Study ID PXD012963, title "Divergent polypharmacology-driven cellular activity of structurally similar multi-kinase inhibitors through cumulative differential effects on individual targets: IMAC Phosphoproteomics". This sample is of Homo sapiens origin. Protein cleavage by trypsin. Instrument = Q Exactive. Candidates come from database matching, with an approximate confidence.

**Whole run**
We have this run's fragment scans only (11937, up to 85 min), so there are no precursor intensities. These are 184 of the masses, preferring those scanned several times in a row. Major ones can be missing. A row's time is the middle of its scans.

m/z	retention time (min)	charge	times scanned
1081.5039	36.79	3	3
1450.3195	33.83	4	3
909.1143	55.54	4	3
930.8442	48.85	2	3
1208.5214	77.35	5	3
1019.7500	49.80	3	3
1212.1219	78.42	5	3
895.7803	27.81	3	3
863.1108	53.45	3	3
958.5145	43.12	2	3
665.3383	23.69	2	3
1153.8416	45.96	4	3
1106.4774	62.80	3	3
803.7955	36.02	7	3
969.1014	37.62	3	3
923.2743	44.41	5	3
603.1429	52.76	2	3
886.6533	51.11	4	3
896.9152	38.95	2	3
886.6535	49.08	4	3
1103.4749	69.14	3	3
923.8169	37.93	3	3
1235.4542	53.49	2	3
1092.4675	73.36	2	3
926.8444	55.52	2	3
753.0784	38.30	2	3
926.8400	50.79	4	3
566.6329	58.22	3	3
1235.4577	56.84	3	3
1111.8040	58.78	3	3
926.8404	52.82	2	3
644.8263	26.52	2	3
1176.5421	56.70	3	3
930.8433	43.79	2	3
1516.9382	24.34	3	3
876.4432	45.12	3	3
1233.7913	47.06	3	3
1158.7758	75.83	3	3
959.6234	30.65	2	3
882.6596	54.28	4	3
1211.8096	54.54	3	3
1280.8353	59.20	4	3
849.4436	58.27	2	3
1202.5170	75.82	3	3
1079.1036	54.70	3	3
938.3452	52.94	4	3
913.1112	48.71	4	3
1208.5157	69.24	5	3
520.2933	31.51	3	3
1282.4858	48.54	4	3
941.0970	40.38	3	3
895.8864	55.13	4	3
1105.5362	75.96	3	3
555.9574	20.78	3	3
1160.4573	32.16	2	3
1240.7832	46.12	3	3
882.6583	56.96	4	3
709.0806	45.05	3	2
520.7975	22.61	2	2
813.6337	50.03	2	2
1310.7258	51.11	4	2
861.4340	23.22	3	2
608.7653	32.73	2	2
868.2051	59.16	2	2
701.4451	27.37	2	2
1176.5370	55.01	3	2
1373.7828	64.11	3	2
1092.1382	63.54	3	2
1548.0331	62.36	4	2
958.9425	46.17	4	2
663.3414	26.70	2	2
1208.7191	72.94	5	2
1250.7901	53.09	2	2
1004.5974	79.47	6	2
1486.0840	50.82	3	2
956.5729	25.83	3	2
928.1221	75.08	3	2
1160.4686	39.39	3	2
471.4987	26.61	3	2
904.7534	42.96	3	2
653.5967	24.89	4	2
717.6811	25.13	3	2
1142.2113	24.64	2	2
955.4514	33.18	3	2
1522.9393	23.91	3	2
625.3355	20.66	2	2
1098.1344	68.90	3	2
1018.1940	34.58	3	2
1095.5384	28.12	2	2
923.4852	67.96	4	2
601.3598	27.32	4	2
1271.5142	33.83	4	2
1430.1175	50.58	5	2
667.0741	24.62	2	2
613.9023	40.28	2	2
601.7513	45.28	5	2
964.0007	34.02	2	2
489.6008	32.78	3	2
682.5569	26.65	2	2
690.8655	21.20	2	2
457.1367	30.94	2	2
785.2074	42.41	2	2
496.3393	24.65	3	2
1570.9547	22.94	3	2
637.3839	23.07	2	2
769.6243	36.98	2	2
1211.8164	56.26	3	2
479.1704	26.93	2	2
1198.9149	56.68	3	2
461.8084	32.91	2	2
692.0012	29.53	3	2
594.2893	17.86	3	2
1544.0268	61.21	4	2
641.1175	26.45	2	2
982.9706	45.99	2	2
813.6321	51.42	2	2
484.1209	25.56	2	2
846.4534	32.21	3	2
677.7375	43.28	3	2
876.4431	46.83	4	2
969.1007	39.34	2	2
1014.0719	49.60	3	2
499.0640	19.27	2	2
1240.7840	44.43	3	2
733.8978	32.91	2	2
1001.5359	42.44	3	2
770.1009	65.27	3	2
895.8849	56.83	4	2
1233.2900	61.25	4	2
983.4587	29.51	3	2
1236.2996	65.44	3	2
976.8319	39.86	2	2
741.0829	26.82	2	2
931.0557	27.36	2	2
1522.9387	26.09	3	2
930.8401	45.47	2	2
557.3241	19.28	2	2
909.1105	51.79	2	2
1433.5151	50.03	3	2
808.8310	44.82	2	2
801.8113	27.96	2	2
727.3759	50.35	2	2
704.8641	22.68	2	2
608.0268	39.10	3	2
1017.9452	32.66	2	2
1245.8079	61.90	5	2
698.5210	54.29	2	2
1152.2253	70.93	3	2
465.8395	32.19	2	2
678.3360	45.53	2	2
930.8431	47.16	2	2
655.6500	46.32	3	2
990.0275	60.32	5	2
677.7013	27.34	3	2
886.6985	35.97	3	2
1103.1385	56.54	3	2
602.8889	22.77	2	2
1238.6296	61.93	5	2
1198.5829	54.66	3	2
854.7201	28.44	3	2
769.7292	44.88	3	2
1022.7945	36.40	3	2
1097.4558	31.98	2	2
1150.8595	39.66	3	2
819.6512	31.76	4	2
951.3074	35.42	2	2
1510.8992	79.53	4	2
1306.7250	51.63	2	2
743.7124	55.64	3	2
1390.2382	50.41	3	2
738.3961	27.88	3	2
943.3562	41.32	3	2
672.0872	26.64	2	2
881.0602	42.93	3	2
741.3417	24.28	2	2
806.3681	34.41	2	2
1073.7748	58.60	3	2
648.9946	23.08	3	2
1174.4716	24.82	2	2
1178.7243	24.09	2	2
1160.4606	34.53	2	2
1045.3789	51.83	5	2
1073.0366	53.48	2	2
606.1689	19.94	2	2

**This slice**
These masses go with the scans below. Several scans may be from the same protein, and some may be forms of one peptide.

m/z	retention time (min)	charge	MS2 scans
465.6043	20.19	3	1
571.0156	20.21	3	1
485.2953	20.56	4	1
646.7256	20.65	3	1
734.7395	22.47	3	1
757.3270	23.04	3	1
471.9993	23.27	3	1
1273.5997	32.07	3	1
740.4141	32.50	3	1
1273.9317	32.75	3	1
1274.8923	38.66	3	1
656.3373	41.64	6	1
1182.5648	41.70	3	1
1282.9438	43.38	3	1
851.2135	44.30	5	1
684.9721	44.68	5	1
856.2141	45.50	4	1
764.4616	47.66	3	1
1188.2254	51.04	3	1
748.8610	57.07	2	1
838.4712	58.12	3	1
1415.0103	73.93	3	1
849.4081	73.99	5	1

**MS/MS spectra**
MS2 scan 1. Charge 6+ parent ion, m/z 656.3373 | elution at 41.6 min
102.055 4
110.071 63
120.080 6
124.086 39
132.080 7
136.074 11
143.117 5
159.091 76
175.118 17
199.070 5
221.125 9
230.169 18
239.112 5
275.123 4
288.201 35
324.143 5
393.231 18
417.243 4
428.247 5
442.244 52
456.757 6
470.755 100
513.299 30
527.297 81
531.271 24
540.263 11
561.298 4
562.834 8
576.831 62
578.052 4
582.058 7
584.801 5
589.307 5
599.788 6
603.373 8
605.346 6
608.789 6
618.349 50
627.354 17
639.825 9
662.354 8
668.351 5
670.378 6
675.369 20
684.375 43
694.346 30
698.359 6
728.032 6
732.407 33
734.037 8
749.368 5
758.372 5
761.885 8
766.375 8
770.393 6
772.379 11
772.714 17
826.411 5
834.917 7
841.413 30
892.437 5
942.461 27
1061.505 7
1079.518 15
Sequence: [TMT6plex]-YPIEHGIITNWDDM[Oxidation]EK[TMT6plex]IWHHTFYNELR at M+1
Probability: 0.90
Peak assignments:
imm. E: 102.055
imm. H: 110.071
imm. F: 120.080
imm. Y: 136.074
imm. W: 159.091
y1: 175.118
whole tag: 230.169
internal HT: 239.112
internal HH: 275.123
y2: 288.201
internal WH: 324.143
b1: 393.231
y3: 417.243
y8^2+: 540.263
b8^2+: 576.831
y9-H2O^2+: 599.788
y9^2+: 608.789
b9-H2O^2+: 618.349
b9^2+: 627.354
b10-H2O^2+: 675.369
b10^2+: 684.375
y5: 694.346
b4: 732.407
y11-H2O^2+: 749.368
y11^2+: 758.372
b12-NH3^2+: 826.411
y6: 841.413
b13^2+: 892.437
y7: 942.461
y8-H2O: 1061.505
y8: 1079.518

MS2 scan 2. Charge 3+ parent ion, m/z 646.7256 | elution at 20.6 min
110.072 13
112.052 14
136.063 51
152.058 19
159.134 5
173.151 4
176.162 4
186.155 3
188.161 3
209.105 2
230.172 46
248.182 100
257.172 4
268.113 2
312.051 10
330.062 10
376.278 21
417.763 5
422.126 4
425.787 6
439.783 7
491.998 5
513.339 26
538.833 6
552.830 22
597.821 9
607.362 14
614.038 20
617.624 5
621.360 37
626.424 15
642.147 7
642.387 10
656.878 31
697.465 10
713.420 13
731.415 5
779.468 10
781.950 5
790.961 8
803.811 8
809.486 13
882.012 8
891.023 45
Sequence: [TMT6plex]-QK[TMT6plex]YPEHAIHK[TMT6plex]
Probability: 0.99
Peak assignments:
imm. H: 110.072
whole tag: 230.172
y2^2+: 257.172
y1: 376.278
y5^2+: 417.763
b3^2+: 439.783
y2: 513.339
b5^2+: 552.830
b6^2+: 621.360
y3: 626.424
b7^2+: 656.878
y4: 697.465
b8^2+: 713.420
b9^2+: 781.950

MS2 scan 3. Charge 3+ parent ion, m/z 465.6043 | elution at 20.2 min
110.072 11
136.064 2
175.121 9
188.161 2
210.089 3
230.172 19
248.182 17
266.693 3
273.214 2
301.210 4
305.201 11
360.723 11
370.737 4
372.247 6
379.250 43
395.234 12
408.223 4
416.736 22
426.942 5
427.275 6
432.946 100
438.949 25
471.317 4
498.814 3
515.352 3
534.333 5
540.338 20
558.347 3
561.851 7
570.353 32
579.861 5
Sequence: [TMT6plex]-AAVS[Phospho]PQK[TMT6plex]R
Probability: 0.99
Peak assignments:
y1: 175.121
whole tag: 230.172
y2^2+: 266.693
a1: 273.214
b1: 301.210
y4-NH3^2+: 370.737
b2: 372.247
y4^2+: 379.250
p-H3PO4^3+: 432.946
b3: 471.317
y7-H3PO4^2+: 498.814
y2-NH3: 515.352
b4-H3PO4: 540.338

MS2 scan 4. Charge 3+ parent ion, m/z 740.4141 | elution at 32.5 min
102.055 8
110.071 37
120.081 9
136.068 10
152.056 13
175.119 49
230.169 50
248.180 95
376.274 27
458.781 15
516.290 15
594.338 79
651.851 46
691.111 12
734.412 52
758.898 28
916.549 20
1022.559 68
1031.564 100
Sequence: [TMT6plex]-K[TMT6plex]DVDDATLSRLELER at M+1
Probability: 0.85
Not ruled out: anything else 0.15
Peak assignments:
imm. E: 102.055
y1: 175.119
whole tag: 230.169
b4^2+: 458.781
b5^2+: 516.290
y10^2+: 594.338
y11^2+: 651.851
p-NH3^3+: 734.412
y13^2+: 758.898
b4: 916.549
b14^2+: 1022.559
b5: 1031.564

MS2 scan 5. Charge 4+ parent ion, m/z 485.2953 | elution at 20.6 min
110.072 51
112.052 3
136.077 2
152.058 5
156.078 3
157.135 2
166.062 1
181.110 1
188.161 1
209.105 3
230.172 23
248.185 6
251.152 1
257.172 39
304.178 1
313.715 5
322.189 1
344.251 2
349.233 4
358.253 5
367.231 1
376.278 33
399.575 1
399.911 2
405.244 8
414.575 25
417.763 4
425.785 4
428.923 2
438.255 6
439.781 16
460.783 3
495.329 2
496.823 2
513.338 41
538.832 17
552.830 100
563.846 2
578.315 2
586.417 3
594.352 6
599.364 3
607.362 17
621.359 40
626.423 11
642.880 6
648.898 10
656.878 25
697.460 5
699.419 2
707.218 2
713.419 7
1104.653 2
Same neutral mass as scan 2, at another charge and at about the same time. The peaks in common include scan 2's b7^2+, b8^2+, y1, y2, y2^2+, y3, y4 and y5^2+.
Sequence: [TMT6plex]-QK[TMT6plex]YPEHAIHK[TMT6plex]
Probability: 0.99
Peak assignments:
imm. H: 110.072
imm. Y: 136.077
internal HA-CO: 181.110
internal HA: 209.105
whole tag: 230.172
internal IH: 251.152
y2^2+: 257.172
y3^2+: 313.715
internal HAI: 322.189
y4^2+: 349.233
b2^2+: 358.253
y1: 376.278
b6^3+: 414.575
y5^2+: 417.763
b7^3+: 438.255
b3^2+: 439.781
y2-H2O: 495.329
y2: 513.338
b5^2+: 552.830
b6^2+: 621.359
y3: 626.423
b7^2+: 656.878
y4: 697.460
b8^2+: 713.419
b5: 1104.653

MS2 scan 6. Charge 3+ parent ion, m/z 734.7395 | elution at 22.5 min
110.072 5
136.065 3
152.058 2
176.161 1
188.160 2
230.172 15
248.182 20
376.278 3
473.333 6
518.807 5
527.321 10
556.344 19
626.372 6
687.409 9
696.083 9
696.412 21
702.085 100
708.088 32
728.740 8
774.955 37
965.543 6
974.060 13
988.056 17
Sequence: [TMT6plex]-SRT[Phospho]PSLPTPPTREPK[TMT6plex]
Probability: 0.65
Not ruled out: [TMT6plex]-S[Phospho]RTPSLPTPPTREPK[TMT6plex] 0.15; [TMT6plex]-SRTPS[Phospho]LPTPPTREPK[TMT6plex] 0.10
Peak assignments for the first candidate:
whole tag: 230.172
y1: 376.278
y2: 473.333
y7-NH3^2+: 518.807
y7^2+: 527.321
b3-H3PO4: 556.344
y9^2+: 626.372
p-H3PO4^3+: 702.085
p-H2O^3+: 728.740
y12^2+: 774.955

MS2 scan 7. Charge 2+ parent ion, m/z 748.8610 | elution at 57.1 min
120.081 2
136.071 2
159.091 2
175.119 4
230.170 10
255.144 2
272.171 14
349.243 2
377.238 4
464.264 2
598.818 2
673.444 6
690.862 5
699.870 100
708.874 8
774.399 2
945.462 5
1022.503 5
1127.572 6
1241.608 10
Sequence: [TMT6plex]-FSFYGNLS[Phospho]PR
Probability: 0.99
Peak assignments:
imm. F: 120.081
y1: 175.119
whole tag: 230.170
y2-NH3: 255.144
y2: 272.171
a1: 349.243
b1: 377.238
b2: 464.264
p-H3PO4^2+: 699.870
b4: 774.399
b6: 945.462
y9-H3PO4: 1022.503
b8-H3PO4: 1127.572

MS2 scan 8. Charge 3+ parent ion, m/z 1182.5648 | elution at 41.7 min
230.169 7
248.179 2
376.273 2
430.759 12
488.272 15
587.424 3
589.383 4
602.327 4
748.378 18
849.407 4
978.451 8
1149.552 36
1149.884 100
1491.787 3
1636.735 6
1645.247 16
Sequence: [TMT6plex]-K[TMT6plex]NTFTAWS[Phospho]DEESDYEIDDRDVNK[TMT6plex] at M+1
Probability: 0.35
Not ruled out: [TMT6plex]-K[TMT6plex]NT[Phospho]FTAWSDEESDYEIDDRDVNK[TMT6plex] at M+1 0.30; [TMT6plex]-K[TMT6plex]NTFT[Phospho]AWSDEESDYEIDDRDVNK[TMT6plex] at M+1 0.25
Peak assignments for the first candidate:
whole tag: 230.169
y1: 376.273
y5^2+: 430.759
y6^2+: 488.272
b1: 587.424
y3: 589.383
y8^2+: 602.327
y10^2+: 748.378
y12^2+: 849.407
y14^2+: 978.451
b9-H3PO4: 1491.787

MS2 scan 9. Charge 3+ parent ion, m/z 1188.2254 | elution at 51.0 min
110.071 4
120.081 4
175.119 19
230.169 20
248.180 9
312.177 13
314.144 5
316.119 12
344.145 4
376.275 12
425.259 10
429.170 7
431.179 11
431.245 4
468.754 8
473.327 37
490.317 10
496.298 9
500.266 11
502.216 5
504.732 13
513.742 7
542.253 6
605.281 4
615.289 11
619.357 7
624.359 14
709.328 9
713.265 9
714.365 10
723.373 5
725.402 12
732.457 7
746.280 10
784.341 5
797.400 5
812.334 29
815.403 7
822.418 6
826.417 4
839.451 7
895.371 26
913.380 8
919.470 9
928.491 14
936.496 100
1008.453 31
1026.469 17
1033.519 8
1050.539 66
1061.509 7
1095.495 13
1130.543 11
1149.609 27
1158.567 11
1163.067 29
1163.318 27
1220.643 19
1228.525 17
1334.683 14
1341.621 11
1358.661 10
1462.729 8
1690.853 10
Sequence: [TMT6plex]-SNS[Phospho]DVTISDIDAEDVLDQNAVNPNTGAALHR at M+2
Probability: 0.90
Not ruled out: [TMT6plex]-S[Phospho]NSDVTISDIDAEDVLDQNAVNPNTGAALHR at M+2 0.05
Peak assignments for the first candidate:
imm. H: 110.071
y1: 175.119
whole tag: 230.169
y2: 312.177
internal QNA: 314.144
internal DID: 344.145
y3: 425.259
internal DQNA: 429.170
internal SDID: 431.179
b2: 431.245
y9^2+: 468.754
y4: 496.298
b3-H3PO4: 500.266
b4-H3PO4: 615.289
y6: 624.359
b4: 713.265
b5-H3PO4: 714.365
y14-NH3^2+: 723.373
y7: 725.402
a5: 784.341
b5: 812.334
b6-H3PO4: 815.403
y8-NH3: 822.418
y8: 839.451
b6-H2O: 895.371
b6: 913.380
y9-NH3: 919.470
b7-H3PO4: 928.491
y9: 936.496
b7-H2O: 1008.453
b7: 1026.469
y10-NH3: 1033.519
y10: 1050.539
b8-H2O: 1095.495
b9-H3PO4: 1130.543
y11: 1149.609
y22-NH3^2+: 1158.567
y12: 1220.643
b9: 1228.525
y13: 1334.683
b10: 1341.621
b11-H3PO4: 1358.661
y14: 1462.729
y16: 1690.853

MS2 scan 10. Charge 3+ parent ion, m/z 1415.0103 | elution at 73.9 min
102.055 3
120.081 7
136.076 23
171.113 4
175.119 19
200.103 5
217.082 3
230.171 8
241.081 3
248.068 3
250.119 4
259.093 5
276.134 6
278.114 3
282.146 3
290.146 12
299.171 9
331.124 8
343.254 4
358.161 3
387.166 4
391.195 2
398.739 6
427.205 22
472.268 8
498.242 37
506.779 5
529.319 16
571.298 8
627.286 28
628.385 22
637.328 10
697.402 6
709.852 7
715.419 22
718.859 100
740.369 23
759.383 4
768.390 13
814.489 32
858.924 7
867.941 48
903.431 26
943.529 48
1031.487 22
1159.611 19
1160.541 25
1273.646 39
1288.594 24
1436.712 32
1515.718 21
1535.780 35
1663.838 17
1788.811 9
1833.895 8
Sequence: [TMT6plex]-LGEVSVESENYVQAVEEFQSC[Carbamidomethyl]LNLQEQYLEAHDR at M+1
Probability: 0.95
Peak assignments:
imm. E: 102.055
imm. F: 120.081
imm. Y: 136.076
internal AV: 171.113
y1: 175.119
internal QA: 200.103
internal ES: 217.082
whole tag: 230.171
internal EE-H2O: 241.081
internal SC[Carbamidomethyl]: 248.068
internal NY-CO: 250.119
internal EE: 259.093
internal FQ: 276.134
internal NY: 278.114
y2: 290.146
internal VQA: 299.171
internal SEN: 331.124
b1: 343.254
internal VEE: 358.161
internal YVQ: 391.195
y3: 427.205
y4: 498.242
b3: 529.319
y5: 627.286
b4: 628.385
b5-H2O: 697.402
b5: 715.419
y6: 740.369
b6: 814.489
y7: 903.431
b7: 943.529
y8: 1031.487
b9: 1159.611
y9: 1160.541
b10: 1273.646
y10: 1288.594
b11: 1436.712
y12: 1515.718
b12: 1535.780
b13: 1663.838

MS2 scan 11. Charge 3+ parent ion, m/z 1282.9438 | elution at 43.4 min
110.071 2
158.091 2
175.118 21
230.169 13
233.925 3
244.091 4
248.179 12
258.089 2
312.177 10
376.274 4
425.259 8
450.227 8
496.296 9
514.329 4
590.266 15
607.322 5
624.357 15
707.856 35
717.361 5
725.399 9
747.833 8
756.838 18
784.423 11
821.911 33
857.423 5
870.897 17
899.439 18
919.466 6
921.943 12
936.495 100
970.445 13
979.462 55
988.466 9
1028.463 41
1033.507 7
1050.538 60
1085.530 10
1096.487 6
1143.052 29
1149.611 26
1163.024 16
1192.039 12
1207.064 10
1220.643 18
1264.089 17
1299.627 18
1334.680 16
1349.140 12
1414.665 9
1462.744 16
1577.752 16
Sequence: [TMT6plex]-QRSNS[Phospho]DVTISDIDAEDVLDQNAVNPNTGAALHR at M+2
Probability: 0.65
Not ruled out: [TMT6plex]-QRS[Phospho]NSDVTISDIDAEDVLDQNAVNPNTGAALHR at M+2 0.35
Peak assignments for the first candidate:
imm. H: 110.071
y1-NH3: 158.091
y1: 175.118
whole tag: 230.169
internal DQ: 244.091
y2: 312.177
y3: 425.259
b6-H3PO4^2+: 450.227
y4: 496.296
b2: 514.329
b8-H2O^2+: 590.266
y6-NH3: 607.322
y6: 624.357
b11-H3PO4^2+: 707.856
y7: 725.399
b11-H2O^2+: 747.833
b11^2+: 756.838
b5-H3PO4: 784.423
b13-H3PO4^2+: 821.911
b14-H3PO4^2+: 857.423
b13^2+: 870.897
b6-H3PO4: 899.439
y9-NH3: 919.466
b15-H3PO4^2+: 921.943
y9: 936.495
b16-H3PO4^2+: 979.462
b16^2+: 1028.463
y10-NH3: 1033.507
y10: 1050.538
b18-H3PO4^2+: 1085.530
b7: 1096.487
b19-H3PO4^2+: 1143.052
y11: 1149.611
b19^2+: 1192.039
b20-H3PO4^2+: 1207.064
y12: 1220.643
b21-H3PO4^2+: 1264.089
b22-H3PO4^2+: 1299.627
y13: 1334.680
b23-H3PO4^2+: 1349.140
y14: 1462.744
y15: 1577.752

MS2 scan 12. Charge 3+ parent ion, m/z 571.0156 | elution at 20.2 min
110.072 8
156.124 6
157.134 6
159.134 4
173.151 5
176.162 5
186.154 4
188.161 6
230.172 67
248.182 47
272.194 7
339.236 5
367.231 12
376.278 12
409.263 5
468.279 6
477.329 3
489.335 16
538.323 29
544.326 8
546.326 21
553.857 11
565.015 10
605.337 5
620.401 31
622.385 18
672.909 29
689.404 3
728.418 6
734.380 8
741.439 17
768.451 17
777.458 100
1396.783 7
Sequence: [TMT6plex]-HTHEK[TMT6plex]PFK[TMT6plex]
Probability: 0.99
Peak assignments:
imm. H: 110.072
whole tag: 230.172
a1: 339.236
b1: 367.231
y1: 376.278
b2: 468.279
y4^2+: 489.335
b5^2+: 546.326
y5^2+: 553.857
p-H2O^3+: 565.015
b3: 605.337
y3: 620.401
y6^2+: 622.385
y7^2+: 672.909
b4: 734.380

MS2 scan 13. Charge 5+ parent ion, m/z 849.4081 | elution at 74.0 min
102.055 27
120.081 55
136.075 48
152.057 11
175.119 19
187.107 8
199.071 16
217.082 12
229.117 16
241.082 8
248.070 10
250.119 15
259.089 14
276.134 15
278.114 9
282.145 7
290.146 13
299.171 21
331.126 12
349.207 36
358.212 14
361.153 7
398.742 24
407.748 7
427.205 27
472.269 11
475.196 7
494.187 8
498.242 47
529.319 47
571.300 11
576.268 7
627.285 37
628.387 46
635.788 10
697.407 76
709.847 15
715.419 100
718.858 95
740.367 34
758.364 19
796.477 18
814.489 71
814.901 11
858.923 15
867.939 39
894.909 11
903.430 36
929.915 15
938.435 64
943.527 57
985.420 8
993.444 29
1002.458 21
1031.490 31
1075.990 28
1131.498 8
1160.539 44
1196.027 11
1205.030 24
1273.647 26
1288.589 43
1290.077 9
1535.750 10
Sequence: [TMT6plex]-LGEVSVESENYVQAVEEFQSC[Carbamidomethyl]LNLQEQYLEAHDR at M+1
Probability: 0.98
Peak assignments:
imm. E: 102.055
imm. F: 120.081
imm. Y: 136.075
y1: 175.119
internal VS: 187.107
internal ES-H2O: 199.071
internal ES: 217.082
internal EV: 229.117
internal SC[Carbamidomethyl]: 248.070
internal NY-CO: 250.119
internal FQ: 276.134
internal NY: 278.114
y2: 290.146
internal VQA: 299.171
internal SEN: 331.126
internal SC[Carbamidomethyl]L: 361.153
y3: 427.205
internal SC[Carbamidomethyl]LN: 475.196
internal SENY: 494.187
y4: 498.242
b3: 529.319
y5: 627.285
b4: 628.387
y10-H2O^2+: 635.788
b5-H2O: 697.407
b5: 715.419
y6: 740.367
y12^2+: 758.364
b6-H2O: 796.477
b6: 814.489
y13^2+: 814.901
y7: 903.430
y15-NH3^2+: 929.915
y15^2+: 938.435
b7: 943.527
y16^2+: 1002.458
y8: 1031.490
y17^2+: 1075.990
y9: 1160.539
y19-H2O^2+: 1196.027
y19^2+: 1205.030
b10: 1273.647
y10: 1288.589

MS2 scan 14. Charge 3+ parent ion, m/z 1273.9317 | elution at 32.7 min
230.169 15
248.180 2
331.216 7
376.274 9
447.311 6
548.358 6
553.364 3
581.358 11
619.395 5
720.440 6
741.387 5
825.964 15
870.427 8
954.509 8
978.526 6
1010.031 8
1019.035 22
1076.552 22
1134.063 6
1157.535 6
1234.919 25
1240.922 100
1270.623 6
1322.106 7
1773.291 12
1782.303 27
Sequence: [TMT6plex]-TLHC[Carbamidomethyl]EGTEINS[Phospho]DDEQESK[TMT6plex]EVEETATAK[TMT6plex] at M+2
Probability: 0.80
Not ruled out: [TMT6plex]-TLHC[Carbamidomethyl]EGTEIN[Deamidated]S[Phospho]DDEQESK[TMT6plex]EVEETATAK[TMT6plex] at M+1 0.10
Peak assignments for the first candidate:
whole tag: 230.169
b1: 331.216
y1: 376.274
y2: 447.311
y3: 548.358
a3: 553.364
b3: 581.358
y4: 619.395
y5: 720.440
b4: 741.387
y11^2+: 825.964
b5: 870.427
y13^2+: 954.509
y7: 978.526
y14-H2O^2+: 1010.031
y14^2+: 1019.035
y15^2+: 1076.552
y16^2+: 1134.063
b8: 1157.535
b9: 1270.623
b19-H3PO4^2+: 1322.106

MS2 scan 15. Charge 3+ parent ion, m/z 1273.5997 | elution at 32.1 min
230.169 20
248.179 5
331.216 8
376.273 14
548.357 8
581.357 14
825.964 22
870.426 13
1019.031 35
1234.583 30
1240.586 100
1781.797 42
Sequence: [TMT6plex]-TLHC[Carbamidomethyl]EGTEINS[Phospho]DDEQESK[TMT6plex]EVEETATAK[TMT6plex] at M+1
Probability: 0.40
Not ruled out: [TMT6plex]-TLHC[Carbamidomethyl]EGT[Phospho]EINSDDEQESK[TMT6plex]EVEETATAK[TMT6plex] at M+1 0.30; [TMT6plex]-TLHC[Carbamidomethyl]EGTEINSDDEQES[Phospho]K[TMT6plex]EVEETATAK[TMT6plex] at M+1 0.10; [TMT6plex]-TLHC[Carbamidomethyl]EGT[Phospho]EIN[Deamidated]SDDEQESK[TMT6plex]EVEETATAK[TMT6plex] 0.05; anything else 0.15
Peak assignments for the first candidate:
whole tag: 230.169
b1: 331.216
y1: 376.273
y3: 548.357
b3: 581.357
y11^2+: 825.964
b5: 870.426
y14^2+: 1019.031

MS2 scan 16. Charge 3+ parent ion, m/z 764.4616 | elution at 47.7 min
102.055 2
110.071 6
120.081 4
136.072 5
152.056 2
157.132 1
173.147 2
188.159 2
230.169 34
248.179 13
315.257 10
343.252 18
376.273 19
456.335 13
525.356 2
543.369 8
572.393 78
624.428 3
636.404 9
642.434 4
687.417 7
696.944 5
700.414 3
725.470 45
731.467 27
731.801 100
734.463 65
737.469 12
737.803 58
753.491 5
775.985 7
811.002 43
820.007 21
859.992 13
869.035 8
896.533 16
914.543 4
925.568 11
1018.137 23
Sequence: [TMT6plex]-IISVT[Phospho]PVK[TMT6plex]NIDPVK[TMT6plex] at M+1
Probability: 0.99
Peak assignments:
whole tag: 230.169
a1: 315.257
b1: 343.252
y1: 376.273
b2: 456.335
b3-H2O: 525.356
b3: 543.369
y3: 572.393
b4-H2O: 624.428
y7^2+: 636.404
b4: 642.434
y4: 687.417
b9-H3PO4^2+: 696.944
internal K[TMT6plex]NID: 700.414
b5-H3PO4: 725.470
p-H3PO4^3+: 731.467
p-H3PO4^3+ isotope: 731.801
y9^2+: 734.463
b10-H3PO4^2+: 753.491
y10-H3PO4^2+: 775.985
b11-H3PO4^2+: 811.002
b11^2+: 859.992
y12-H3PO4^2+: 869.035
y6-H2O: 896.533
y6: 914.543
y13-H3PO4^2+: 925.568

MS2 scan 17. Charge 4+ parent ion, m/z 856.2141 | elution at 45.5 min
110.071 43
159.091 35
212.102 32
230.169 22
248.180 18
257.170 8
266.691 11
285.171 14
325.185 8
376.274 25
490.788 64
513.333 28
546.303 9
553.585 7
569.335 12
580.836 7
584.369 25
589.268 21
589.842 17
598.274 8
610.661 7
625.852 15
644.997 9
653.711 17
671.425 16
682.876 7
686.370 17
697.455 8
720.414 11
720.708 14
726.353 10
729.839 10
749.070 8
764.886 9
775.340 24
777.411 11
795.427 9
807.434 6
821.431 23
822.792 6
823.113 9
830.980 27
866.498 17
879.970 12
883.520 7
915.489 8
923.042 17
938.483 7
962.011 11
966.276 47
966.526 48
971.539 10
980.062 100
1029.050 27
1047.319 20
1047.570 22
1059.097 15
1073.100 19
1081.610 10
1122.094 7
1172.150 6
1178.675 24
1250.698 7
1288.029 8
Sequence: [TMT6plex]-K[TMT6plex]GS[Phospho]K[TMT6plex]VGDFGDAINWPTPGEIAHK[TMT6plex] at M+1
Probability: 0.99
Peak assignments:
imm. H: 110.071
imm. W: 159.091
whole tag: 230.169
y2^2+: 257.170
y1: 376.274
y7^2+: 490.788
y2: 513.333
y9-H2O^2+: 580.836
y3: 584.369
y9^2+: 589.842
b11^3+: 610.661
b7-H3PO4^2+: 671.425
y10^2+: 682.876
b13^3+: 686.370
y4: 697.455
b7^2+: 720.414
b10-H3PO4^2+: 830.980
b10^2+: 879.970
y6: 883.520
b11^2+: 915.489
b12-H3PO4^2+: 923.042
b13-H3PO4^2+: 980.062
b13^2+: 1029.050
b14-H3PO4^2+: 1073.100
y8: 1081.610
b14^2+: 1122.094
b16-H3PO4^2+: 1172.150
y9: 1178.675

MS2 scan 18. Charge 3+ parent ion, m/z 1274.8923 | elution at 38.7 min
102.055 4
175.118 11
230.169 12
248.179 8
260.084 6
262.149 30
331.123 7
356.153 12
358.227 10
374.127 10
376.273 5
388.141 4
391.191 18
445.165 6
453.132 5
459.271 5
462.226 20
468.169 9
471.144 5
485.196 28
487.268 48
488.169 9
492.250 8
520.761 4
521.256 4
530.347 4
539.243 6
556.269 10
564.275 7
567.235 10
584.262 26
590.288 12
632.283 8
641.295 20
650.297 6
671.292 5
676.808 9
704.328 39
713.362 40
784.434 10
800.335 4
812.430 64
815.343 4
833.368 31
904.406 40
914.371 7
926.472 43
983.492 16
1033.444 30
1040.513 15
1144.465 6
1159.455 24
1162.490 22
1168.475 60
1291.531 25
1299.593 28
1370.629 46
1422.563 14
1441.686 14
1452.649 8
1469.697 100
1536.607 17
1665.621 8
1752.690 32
Sequence: [TMT6plex]-QEPEVNGGSGDAVP[Oxidation]SGNEVSENMEEEAENQAESR at M+2
Probability: 0.80
Not ruled out: [TMT6plex]-QEPEVNGGSGDAVPSGNEVSENM[Oxidation]EEEAENQAESR at M+2 0.15
Peak assignments for the first candidate:
imm. E: 102.055
y1: 175.118
whole tag: 230.169
internal SGD: 260.084
y2: 262.149
internal SEN: 331.123
b1: 358.227
internal SGNE: 388.141
y3: 391.191
a2: 459.271
y4: 462.226
b2: 487.268
y5: 590.288
y6: 704.328
b4: 713.362
a5: 784.434
b5: 812.430
y7: 833.368
y8: 904.406
b6: 926.472
b7: 983.492
y9: 1033.444
b8: 1040.513
y10: 1162.490
y11: 1291.531
b11: 1299.593
b12: 1370.629
y12: 1422.563
b13: 1469.697
y13: 1536.607
y15: 1752.690

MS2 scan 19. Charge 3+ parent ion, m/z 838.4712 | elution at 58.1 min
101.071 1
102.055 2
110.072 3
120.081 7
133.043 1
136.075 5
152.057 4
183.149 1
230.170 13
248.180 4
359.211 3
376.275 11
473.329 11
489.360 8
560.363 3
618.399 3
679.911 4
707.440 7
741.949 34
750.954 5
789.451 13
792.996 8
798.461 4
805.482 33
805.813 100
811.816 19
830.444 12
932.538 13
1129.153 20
Sequence: [TMT6plex]-EGSVLDILK[TMT6plex]S[Phospho]PGFASPK[TMT6plex] at M+1
Probability: 0.98
Peak assignments:
imm. E: 102.055
imm. F: 120.081
whole tag: 230.170
b1: 359.211
y1: 376.275
y2: 473.329
y3: 560.363
y9-H3PO4^2+: 679.911
b9^2+: 707.440
b10-H3PO4^2+: 741.949
y11-H3PO4^2+: 792.996
p-H3PO4^3+: 805.482
p-H3PO4^3+ isotope: 805.813
b6: 830.444
y7: 932.538

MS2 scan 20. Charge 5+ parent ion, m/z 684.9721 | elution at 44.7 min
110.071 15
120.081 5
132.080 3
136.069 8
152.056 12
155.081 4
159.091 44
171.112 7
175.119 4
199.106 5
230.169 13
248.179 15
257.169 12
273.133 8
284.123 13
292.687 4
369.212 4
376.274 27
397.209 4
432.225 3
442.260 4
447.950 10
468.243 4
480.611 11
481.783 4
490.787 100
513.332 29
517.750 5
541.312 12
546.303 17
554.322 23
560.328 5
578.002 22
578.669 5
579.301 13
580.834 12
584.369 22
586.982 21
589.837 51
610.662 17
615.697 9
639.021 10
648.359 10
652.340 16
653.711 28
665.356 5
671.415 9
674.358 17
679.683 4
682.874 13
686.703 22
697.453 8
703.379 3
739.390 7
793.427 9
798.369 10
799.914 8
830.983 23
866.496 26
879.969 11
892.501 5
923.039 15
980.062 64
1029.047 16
Sequence: [TMT6plex]-K[TMT6plex]GS[Phospho]K[TMT6plex]VGDFGDAINWPTPGEIAHK[TMT6plex]
Probability: 0.99
Peak assignments:
imm. H: 110.071
imm. F: 120.081
internal PG: 155.081
imm. W: 159.091
internal PT-CO: 171.112
internal PT: 199.106
whole tag: 230.169
y2^2+: 257.169
internal PGE: 284.123
y3^2+: 292.687
y1: 376.274
internal PGEI: 397.209
y6^2+: 442.260
internal PGEIA: 468.243
b7^3+: 480.611
y7-H2O^2+: 481.783
y7^2+: 490.787
y2: 513.332
y8^2+: 541.312
y9-H2O^2+: 580.834
y3: 584.369
b10^3+: 586.982
y9^2+: 589.837
b11^3+: 610.662
b12^3+: 648.359
y10-NH3^2+: 674.358
y10^2+: 682.874
y4: 697.453
b3-H2O: 793.427
b10-H3PO4^2+: 830.983
y6-NH3: 866.496
b10^2+: 879.969
b12-H3PO4^2+: 923.039
b13-H3PO4^2+: 980.062
b13^2+: 1029.047

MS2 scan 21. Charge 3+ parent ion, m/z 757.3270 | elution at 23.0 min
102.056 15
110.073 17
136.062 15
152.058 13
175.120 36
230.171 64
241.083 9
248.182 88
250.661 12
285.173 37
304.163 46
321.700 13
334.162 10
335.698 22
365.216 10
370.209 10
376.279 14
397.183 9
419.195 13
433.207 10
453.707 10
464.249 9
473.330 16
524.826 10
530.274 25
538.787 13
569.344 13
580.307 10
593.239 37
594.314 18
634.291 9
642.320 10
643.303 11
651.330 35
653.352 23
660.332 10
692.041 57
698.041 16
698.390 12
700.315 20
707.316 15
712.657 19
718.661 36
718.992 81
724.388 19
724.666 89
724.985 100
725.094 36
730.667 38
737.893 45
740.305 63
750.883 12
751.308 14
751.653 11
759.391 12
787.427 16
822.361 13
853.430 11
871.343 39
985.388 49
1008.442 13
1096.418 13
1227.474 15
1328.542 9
Sequence: [TMT6plex]-RNS[Phospho]TSSTNQNMFC[Carbamidomethyl]EER
Probability: 0.98
Peak assignments:
imm. E: 102.056
y1: 175.120
whole tag: 230.171
b2^2+: 250.661
b3-H3PO4^2+: 285.173
y2: 304.163
b3^2+: 334.162
b4-H3PO4^2+: 335.698
b5-H2O^2+: 419.195
y3: 433.207
b8-H3PO4^2+: 530.274
b3-H3PO4: 569.344
y4: 593.239
b9-H3PO4^2+: 594.314
b9-H2O^2+: 634.291
b9^2+: 643.303
b10-H3PO4^2+: 651.330
b10^2+: 700.315
p-H3PO4^3+: 724.666
y5: 740.305
p-H2O^3+: 751.308
p-NH3^3+: 751.653
y6: 871.343
y7: 985.388
y8-NH3: 1096.418
y9: 1227.474
y10: 1328.542

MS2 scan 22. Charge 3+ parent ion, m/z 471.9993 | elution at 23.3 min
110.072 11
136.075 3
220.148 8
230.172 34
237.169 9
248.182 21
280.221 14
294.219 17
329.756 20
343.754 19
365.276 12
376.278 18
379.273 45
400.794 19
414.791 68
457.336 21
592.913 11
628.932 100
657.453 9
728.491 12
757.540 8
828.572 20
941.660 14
Sequence: [TMT6plex]-K[TMT6plex]VAALPK[TMT6plex]
Probability: 0.99
Peak assignments:
whole tag: 230.172
y2^2+: 237.169
b1^2+: 294.219
b2^2+: 343.754
y1: 376.278
b3^2+: 379.273
b4^2+: 414.791
y4: 657.453
y5: 728.491
b3: 757.540
b4: 828.572
b5: 941.660

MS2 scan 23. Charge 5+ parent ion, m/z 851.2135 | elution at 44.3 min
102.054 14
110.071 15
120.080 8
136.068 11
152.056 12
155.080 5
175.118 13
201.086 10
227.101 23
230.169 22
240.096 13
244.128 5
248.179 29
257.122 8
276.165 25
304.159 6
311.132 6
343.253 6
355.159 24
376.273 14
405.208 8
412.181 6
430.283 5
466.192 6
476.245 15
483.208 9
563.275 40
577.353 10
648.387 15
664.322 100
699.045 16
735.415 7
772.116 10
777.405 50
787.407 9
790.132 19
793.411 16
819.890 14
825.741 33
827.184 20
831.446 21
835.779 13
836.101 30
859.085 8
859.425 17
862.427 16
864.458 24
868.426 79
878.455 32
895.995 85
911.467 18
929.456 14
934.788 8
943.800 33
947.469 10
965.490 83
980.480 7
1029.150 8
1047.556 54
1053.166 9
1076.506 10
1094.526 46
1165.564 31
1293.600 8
Sequence: [TMT6plex]-LSFASETPLEK[TMT6plex]EPHS[Phospho]PADQPEQQAESTLTSAETR at M+2
Probability: 0.70
Not ruled out: [TMT6plex]-LSFASETPLEK[TMT6plex]EPHS[Phospho]PADQPEQ[Deamidated]QAESTLTSAETR at M+1 0.10; [TMT6plex]-LSFASETPLEK[TMT6plex]EPHS[Phospho]PADQ[Deamidated]PEQQAESTLTSAETR at M+1 0.10; [TMT6plex]-LSFASET[Phospho]PLEK[TMT6plex]EPHSPADQPEQQAESTLTSAETR at M+2 0.10
Peak assignments for the first candidate:
imm. E: 102.054
imm. H: 110.071
imm. F: 120.080
y1: 175.118
internal AE: 201.086
internal EP: 227.101
whole tag: 230.169
internal QQ: 257.122
y2: 276.165
b1: 343.253
internal QPE: 355.159
y3: 405.208
internal PADQ: 412.181
b2: 430.283
y4: 476.245
y5: 563.275
b3: 577.353
b4: 648.387
y6: 664.322
b5: 735.415
y7: 777.405
b17^3+: 787.407
b18^3+: 825.741
b6: 864.458
b19^3+: 868.426
y8: 878.455
b12^2+: 895.995
b21^3+: 943.800
y9-H2O: 947.469
y9: 965.490
b23^3+: 1029.150
b15-H3PO4^2+: 1047.556
y10-H2O: 1076.506
y10: 1094.526
y11: 1165.564

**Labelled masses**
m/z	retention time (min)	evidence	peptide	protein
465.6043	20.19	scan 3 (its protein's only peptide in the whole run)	[TMT6plex]-AAVS[Phospho]PQK[TMT6plex]R	BRMS1 (rests on one peptide)
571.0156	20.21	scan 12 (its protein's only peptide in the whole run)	[TMT6plex]-HTHEK[TMT6plex]PFK[TMT6plex]	ZNF236 (or a close relative) (rests on one peptide)
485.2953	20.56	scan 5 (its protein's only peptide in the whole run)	[TMT6plex]-QK[TMT6plex]YPEHAIHK[TMT6plex]	MCM5 (rests on one peptide)
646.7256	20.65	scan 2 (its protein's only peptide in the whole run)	[TMT6plex]-QK[TMT6plex]YPEHAIHK[TMT6plex]	MCM5 (rests on one peptide)
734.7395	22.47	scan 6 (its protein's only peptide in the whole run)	[TMT6plex]-SRT[Phospho]PSLPTPPTREPK[TMT6plex] (site uncertain)	MAPT (rests on one peptide)
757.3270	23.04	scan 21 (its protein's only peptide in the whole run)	[TMT6plex]-RNS[Phospho]TSSTNQNMFC[Carbamidomethyl]EER	DEPDC5 (rests on one peptide)
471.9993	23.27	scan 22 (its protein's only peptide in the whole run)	[TMT6plex]-K[TMT6plex]VAALPK[TMT6plex]	UBA5 (rests on one peptide)
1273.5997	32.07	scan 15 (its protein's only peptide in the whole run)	[TMT6plex]-TLHC[Carbamidomethyl]EGTEINS[Phospho]DDEQESK[TMT6plex]EVEETATAK[TMT6plex] at M+1 (modification uncertain)	NCAPG (rests on one peptide)
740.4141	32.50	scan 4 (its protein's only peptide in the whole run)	[TMT6plex]-K[TMT6plex]DVDDATLSRLELER at M+1	PRPH (rests on one peptide)
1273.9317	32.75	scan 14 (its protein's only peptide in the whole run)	[TMT6plex]-TLHC[Carbamidomethyl]EGTEINS[Phospho]DDEQESK[TMT6plex]EVEETATAK[TMT6plex] at M+2 (uncertain)	NCAPG (rests on one peptide)
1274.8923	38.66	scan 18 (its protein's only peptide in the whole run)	[TMT6plex]-QEPEVNGGSGDAVP[Oxidation]SGNEVSENMEEEAENQAESR at M+2 (site uncertain)	NASP (rests on one peptide)
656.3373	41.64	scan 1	[TMT6plex]-YPIEHGIITNWDDM[Oxidation]EK[TMT6plex]IWHHTFYNELR at M+1	-
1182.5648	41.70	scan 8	[TMT6plex]-K[TMT6plex]NTFTAWS[Phospho]DEESDYEIDDRDVNK[TMT6plex] at M+1 (site uncertain)	LARP1
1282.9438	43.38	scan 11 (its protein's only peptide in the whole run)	[TMT6plex]-QRSNS[Phospho]DVTISDIDAEDVLDQNAVNPNTGAALHR at M+2 (site uncertain)	SIPA1L2 (rests on one peptide)
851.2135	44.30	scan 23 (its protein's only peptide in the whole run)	[TMT6plex]-LSFASETPLEK[TMT6plex]EPHS[Phospho]PADQPEQQAESTLTSAETR at M+2 (modification uncertain)	ZNF106 (rests on one peptide)
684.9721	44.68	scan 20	[TMT6plex]-K[TMT6plex]GS[Phospho]K[TMT6plex]VGDFGDAINWPTPGEIAHK[TMT6plex]	LARP1
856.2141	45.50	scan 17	[TMT6plex]-K[TMT6plex]GS[Phospho]K[TMT6plex]VGDFGDAINWPTPGEIAHK[TMT6plex] at M+1	LARP1
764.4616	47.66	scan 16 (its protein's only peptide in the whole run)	[TMT6plex]-IISVT[Phospho]PVK[TMT6plex]NIDPVK[TMT6plex] at M+1	PDS5A (rests on one peptide)
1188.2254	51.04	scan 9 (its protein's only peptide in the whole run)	[TMT6plex]-SNS[Phospho]DVTISDIDAEDVLDQNAVNPNTGAALHR at M+2 (site uncertain)	SIPA1L2 (rests on one peptide)
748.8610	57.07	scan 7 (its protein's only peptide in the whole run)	[TMT6plex]-FSFYGNLS[Phospho]PR	SIPA1L2 (rests on one peptide)
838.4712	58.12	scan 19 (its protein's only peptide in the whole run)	[TMT6plex]-EGSVLDILK[TMT6plex]S[Phospho]PGFASPK[TMT6plex] at M+1	NUP153 (rests on one peptide)
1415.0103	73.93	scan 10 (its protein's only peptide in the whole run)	[TMT6plex]-LGEVSVESENYVQAVEEFQSC[Carbamidomethyl]LNLQEQYLEAHDR at M+1	NASP (rests on one peptide)
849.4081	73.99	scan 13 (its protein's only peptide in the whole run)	[TMT6plex]-LGEVSVESENYVQAVEEFQSC[Carbamidomethyl]LNLQEQYLEAHDR at M+1	NASP (rests on one peptide)

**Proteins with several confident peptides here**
- Scans 7, 9 and 11: 3 peptides of Signal-induced proliferation-associated 1-like protein 2 (SIPA1L2, Q9P2F8). These scans cover residues 158-190 and 1471-1480 of its 1722 residues.
- Scans 8, 17 and 20: 2 peptides of La-related protein 1 (LARP1, Q6PKG0). These scans cover residues 163-185 and 620-642 of its 1096 residues.
- Scans 10, 13 and 18: 2 peptides of Nuclear autoantigenic sperm protein (NASP, P49321). These scans cover residues 548-581 and 737-770 of its 788 residues.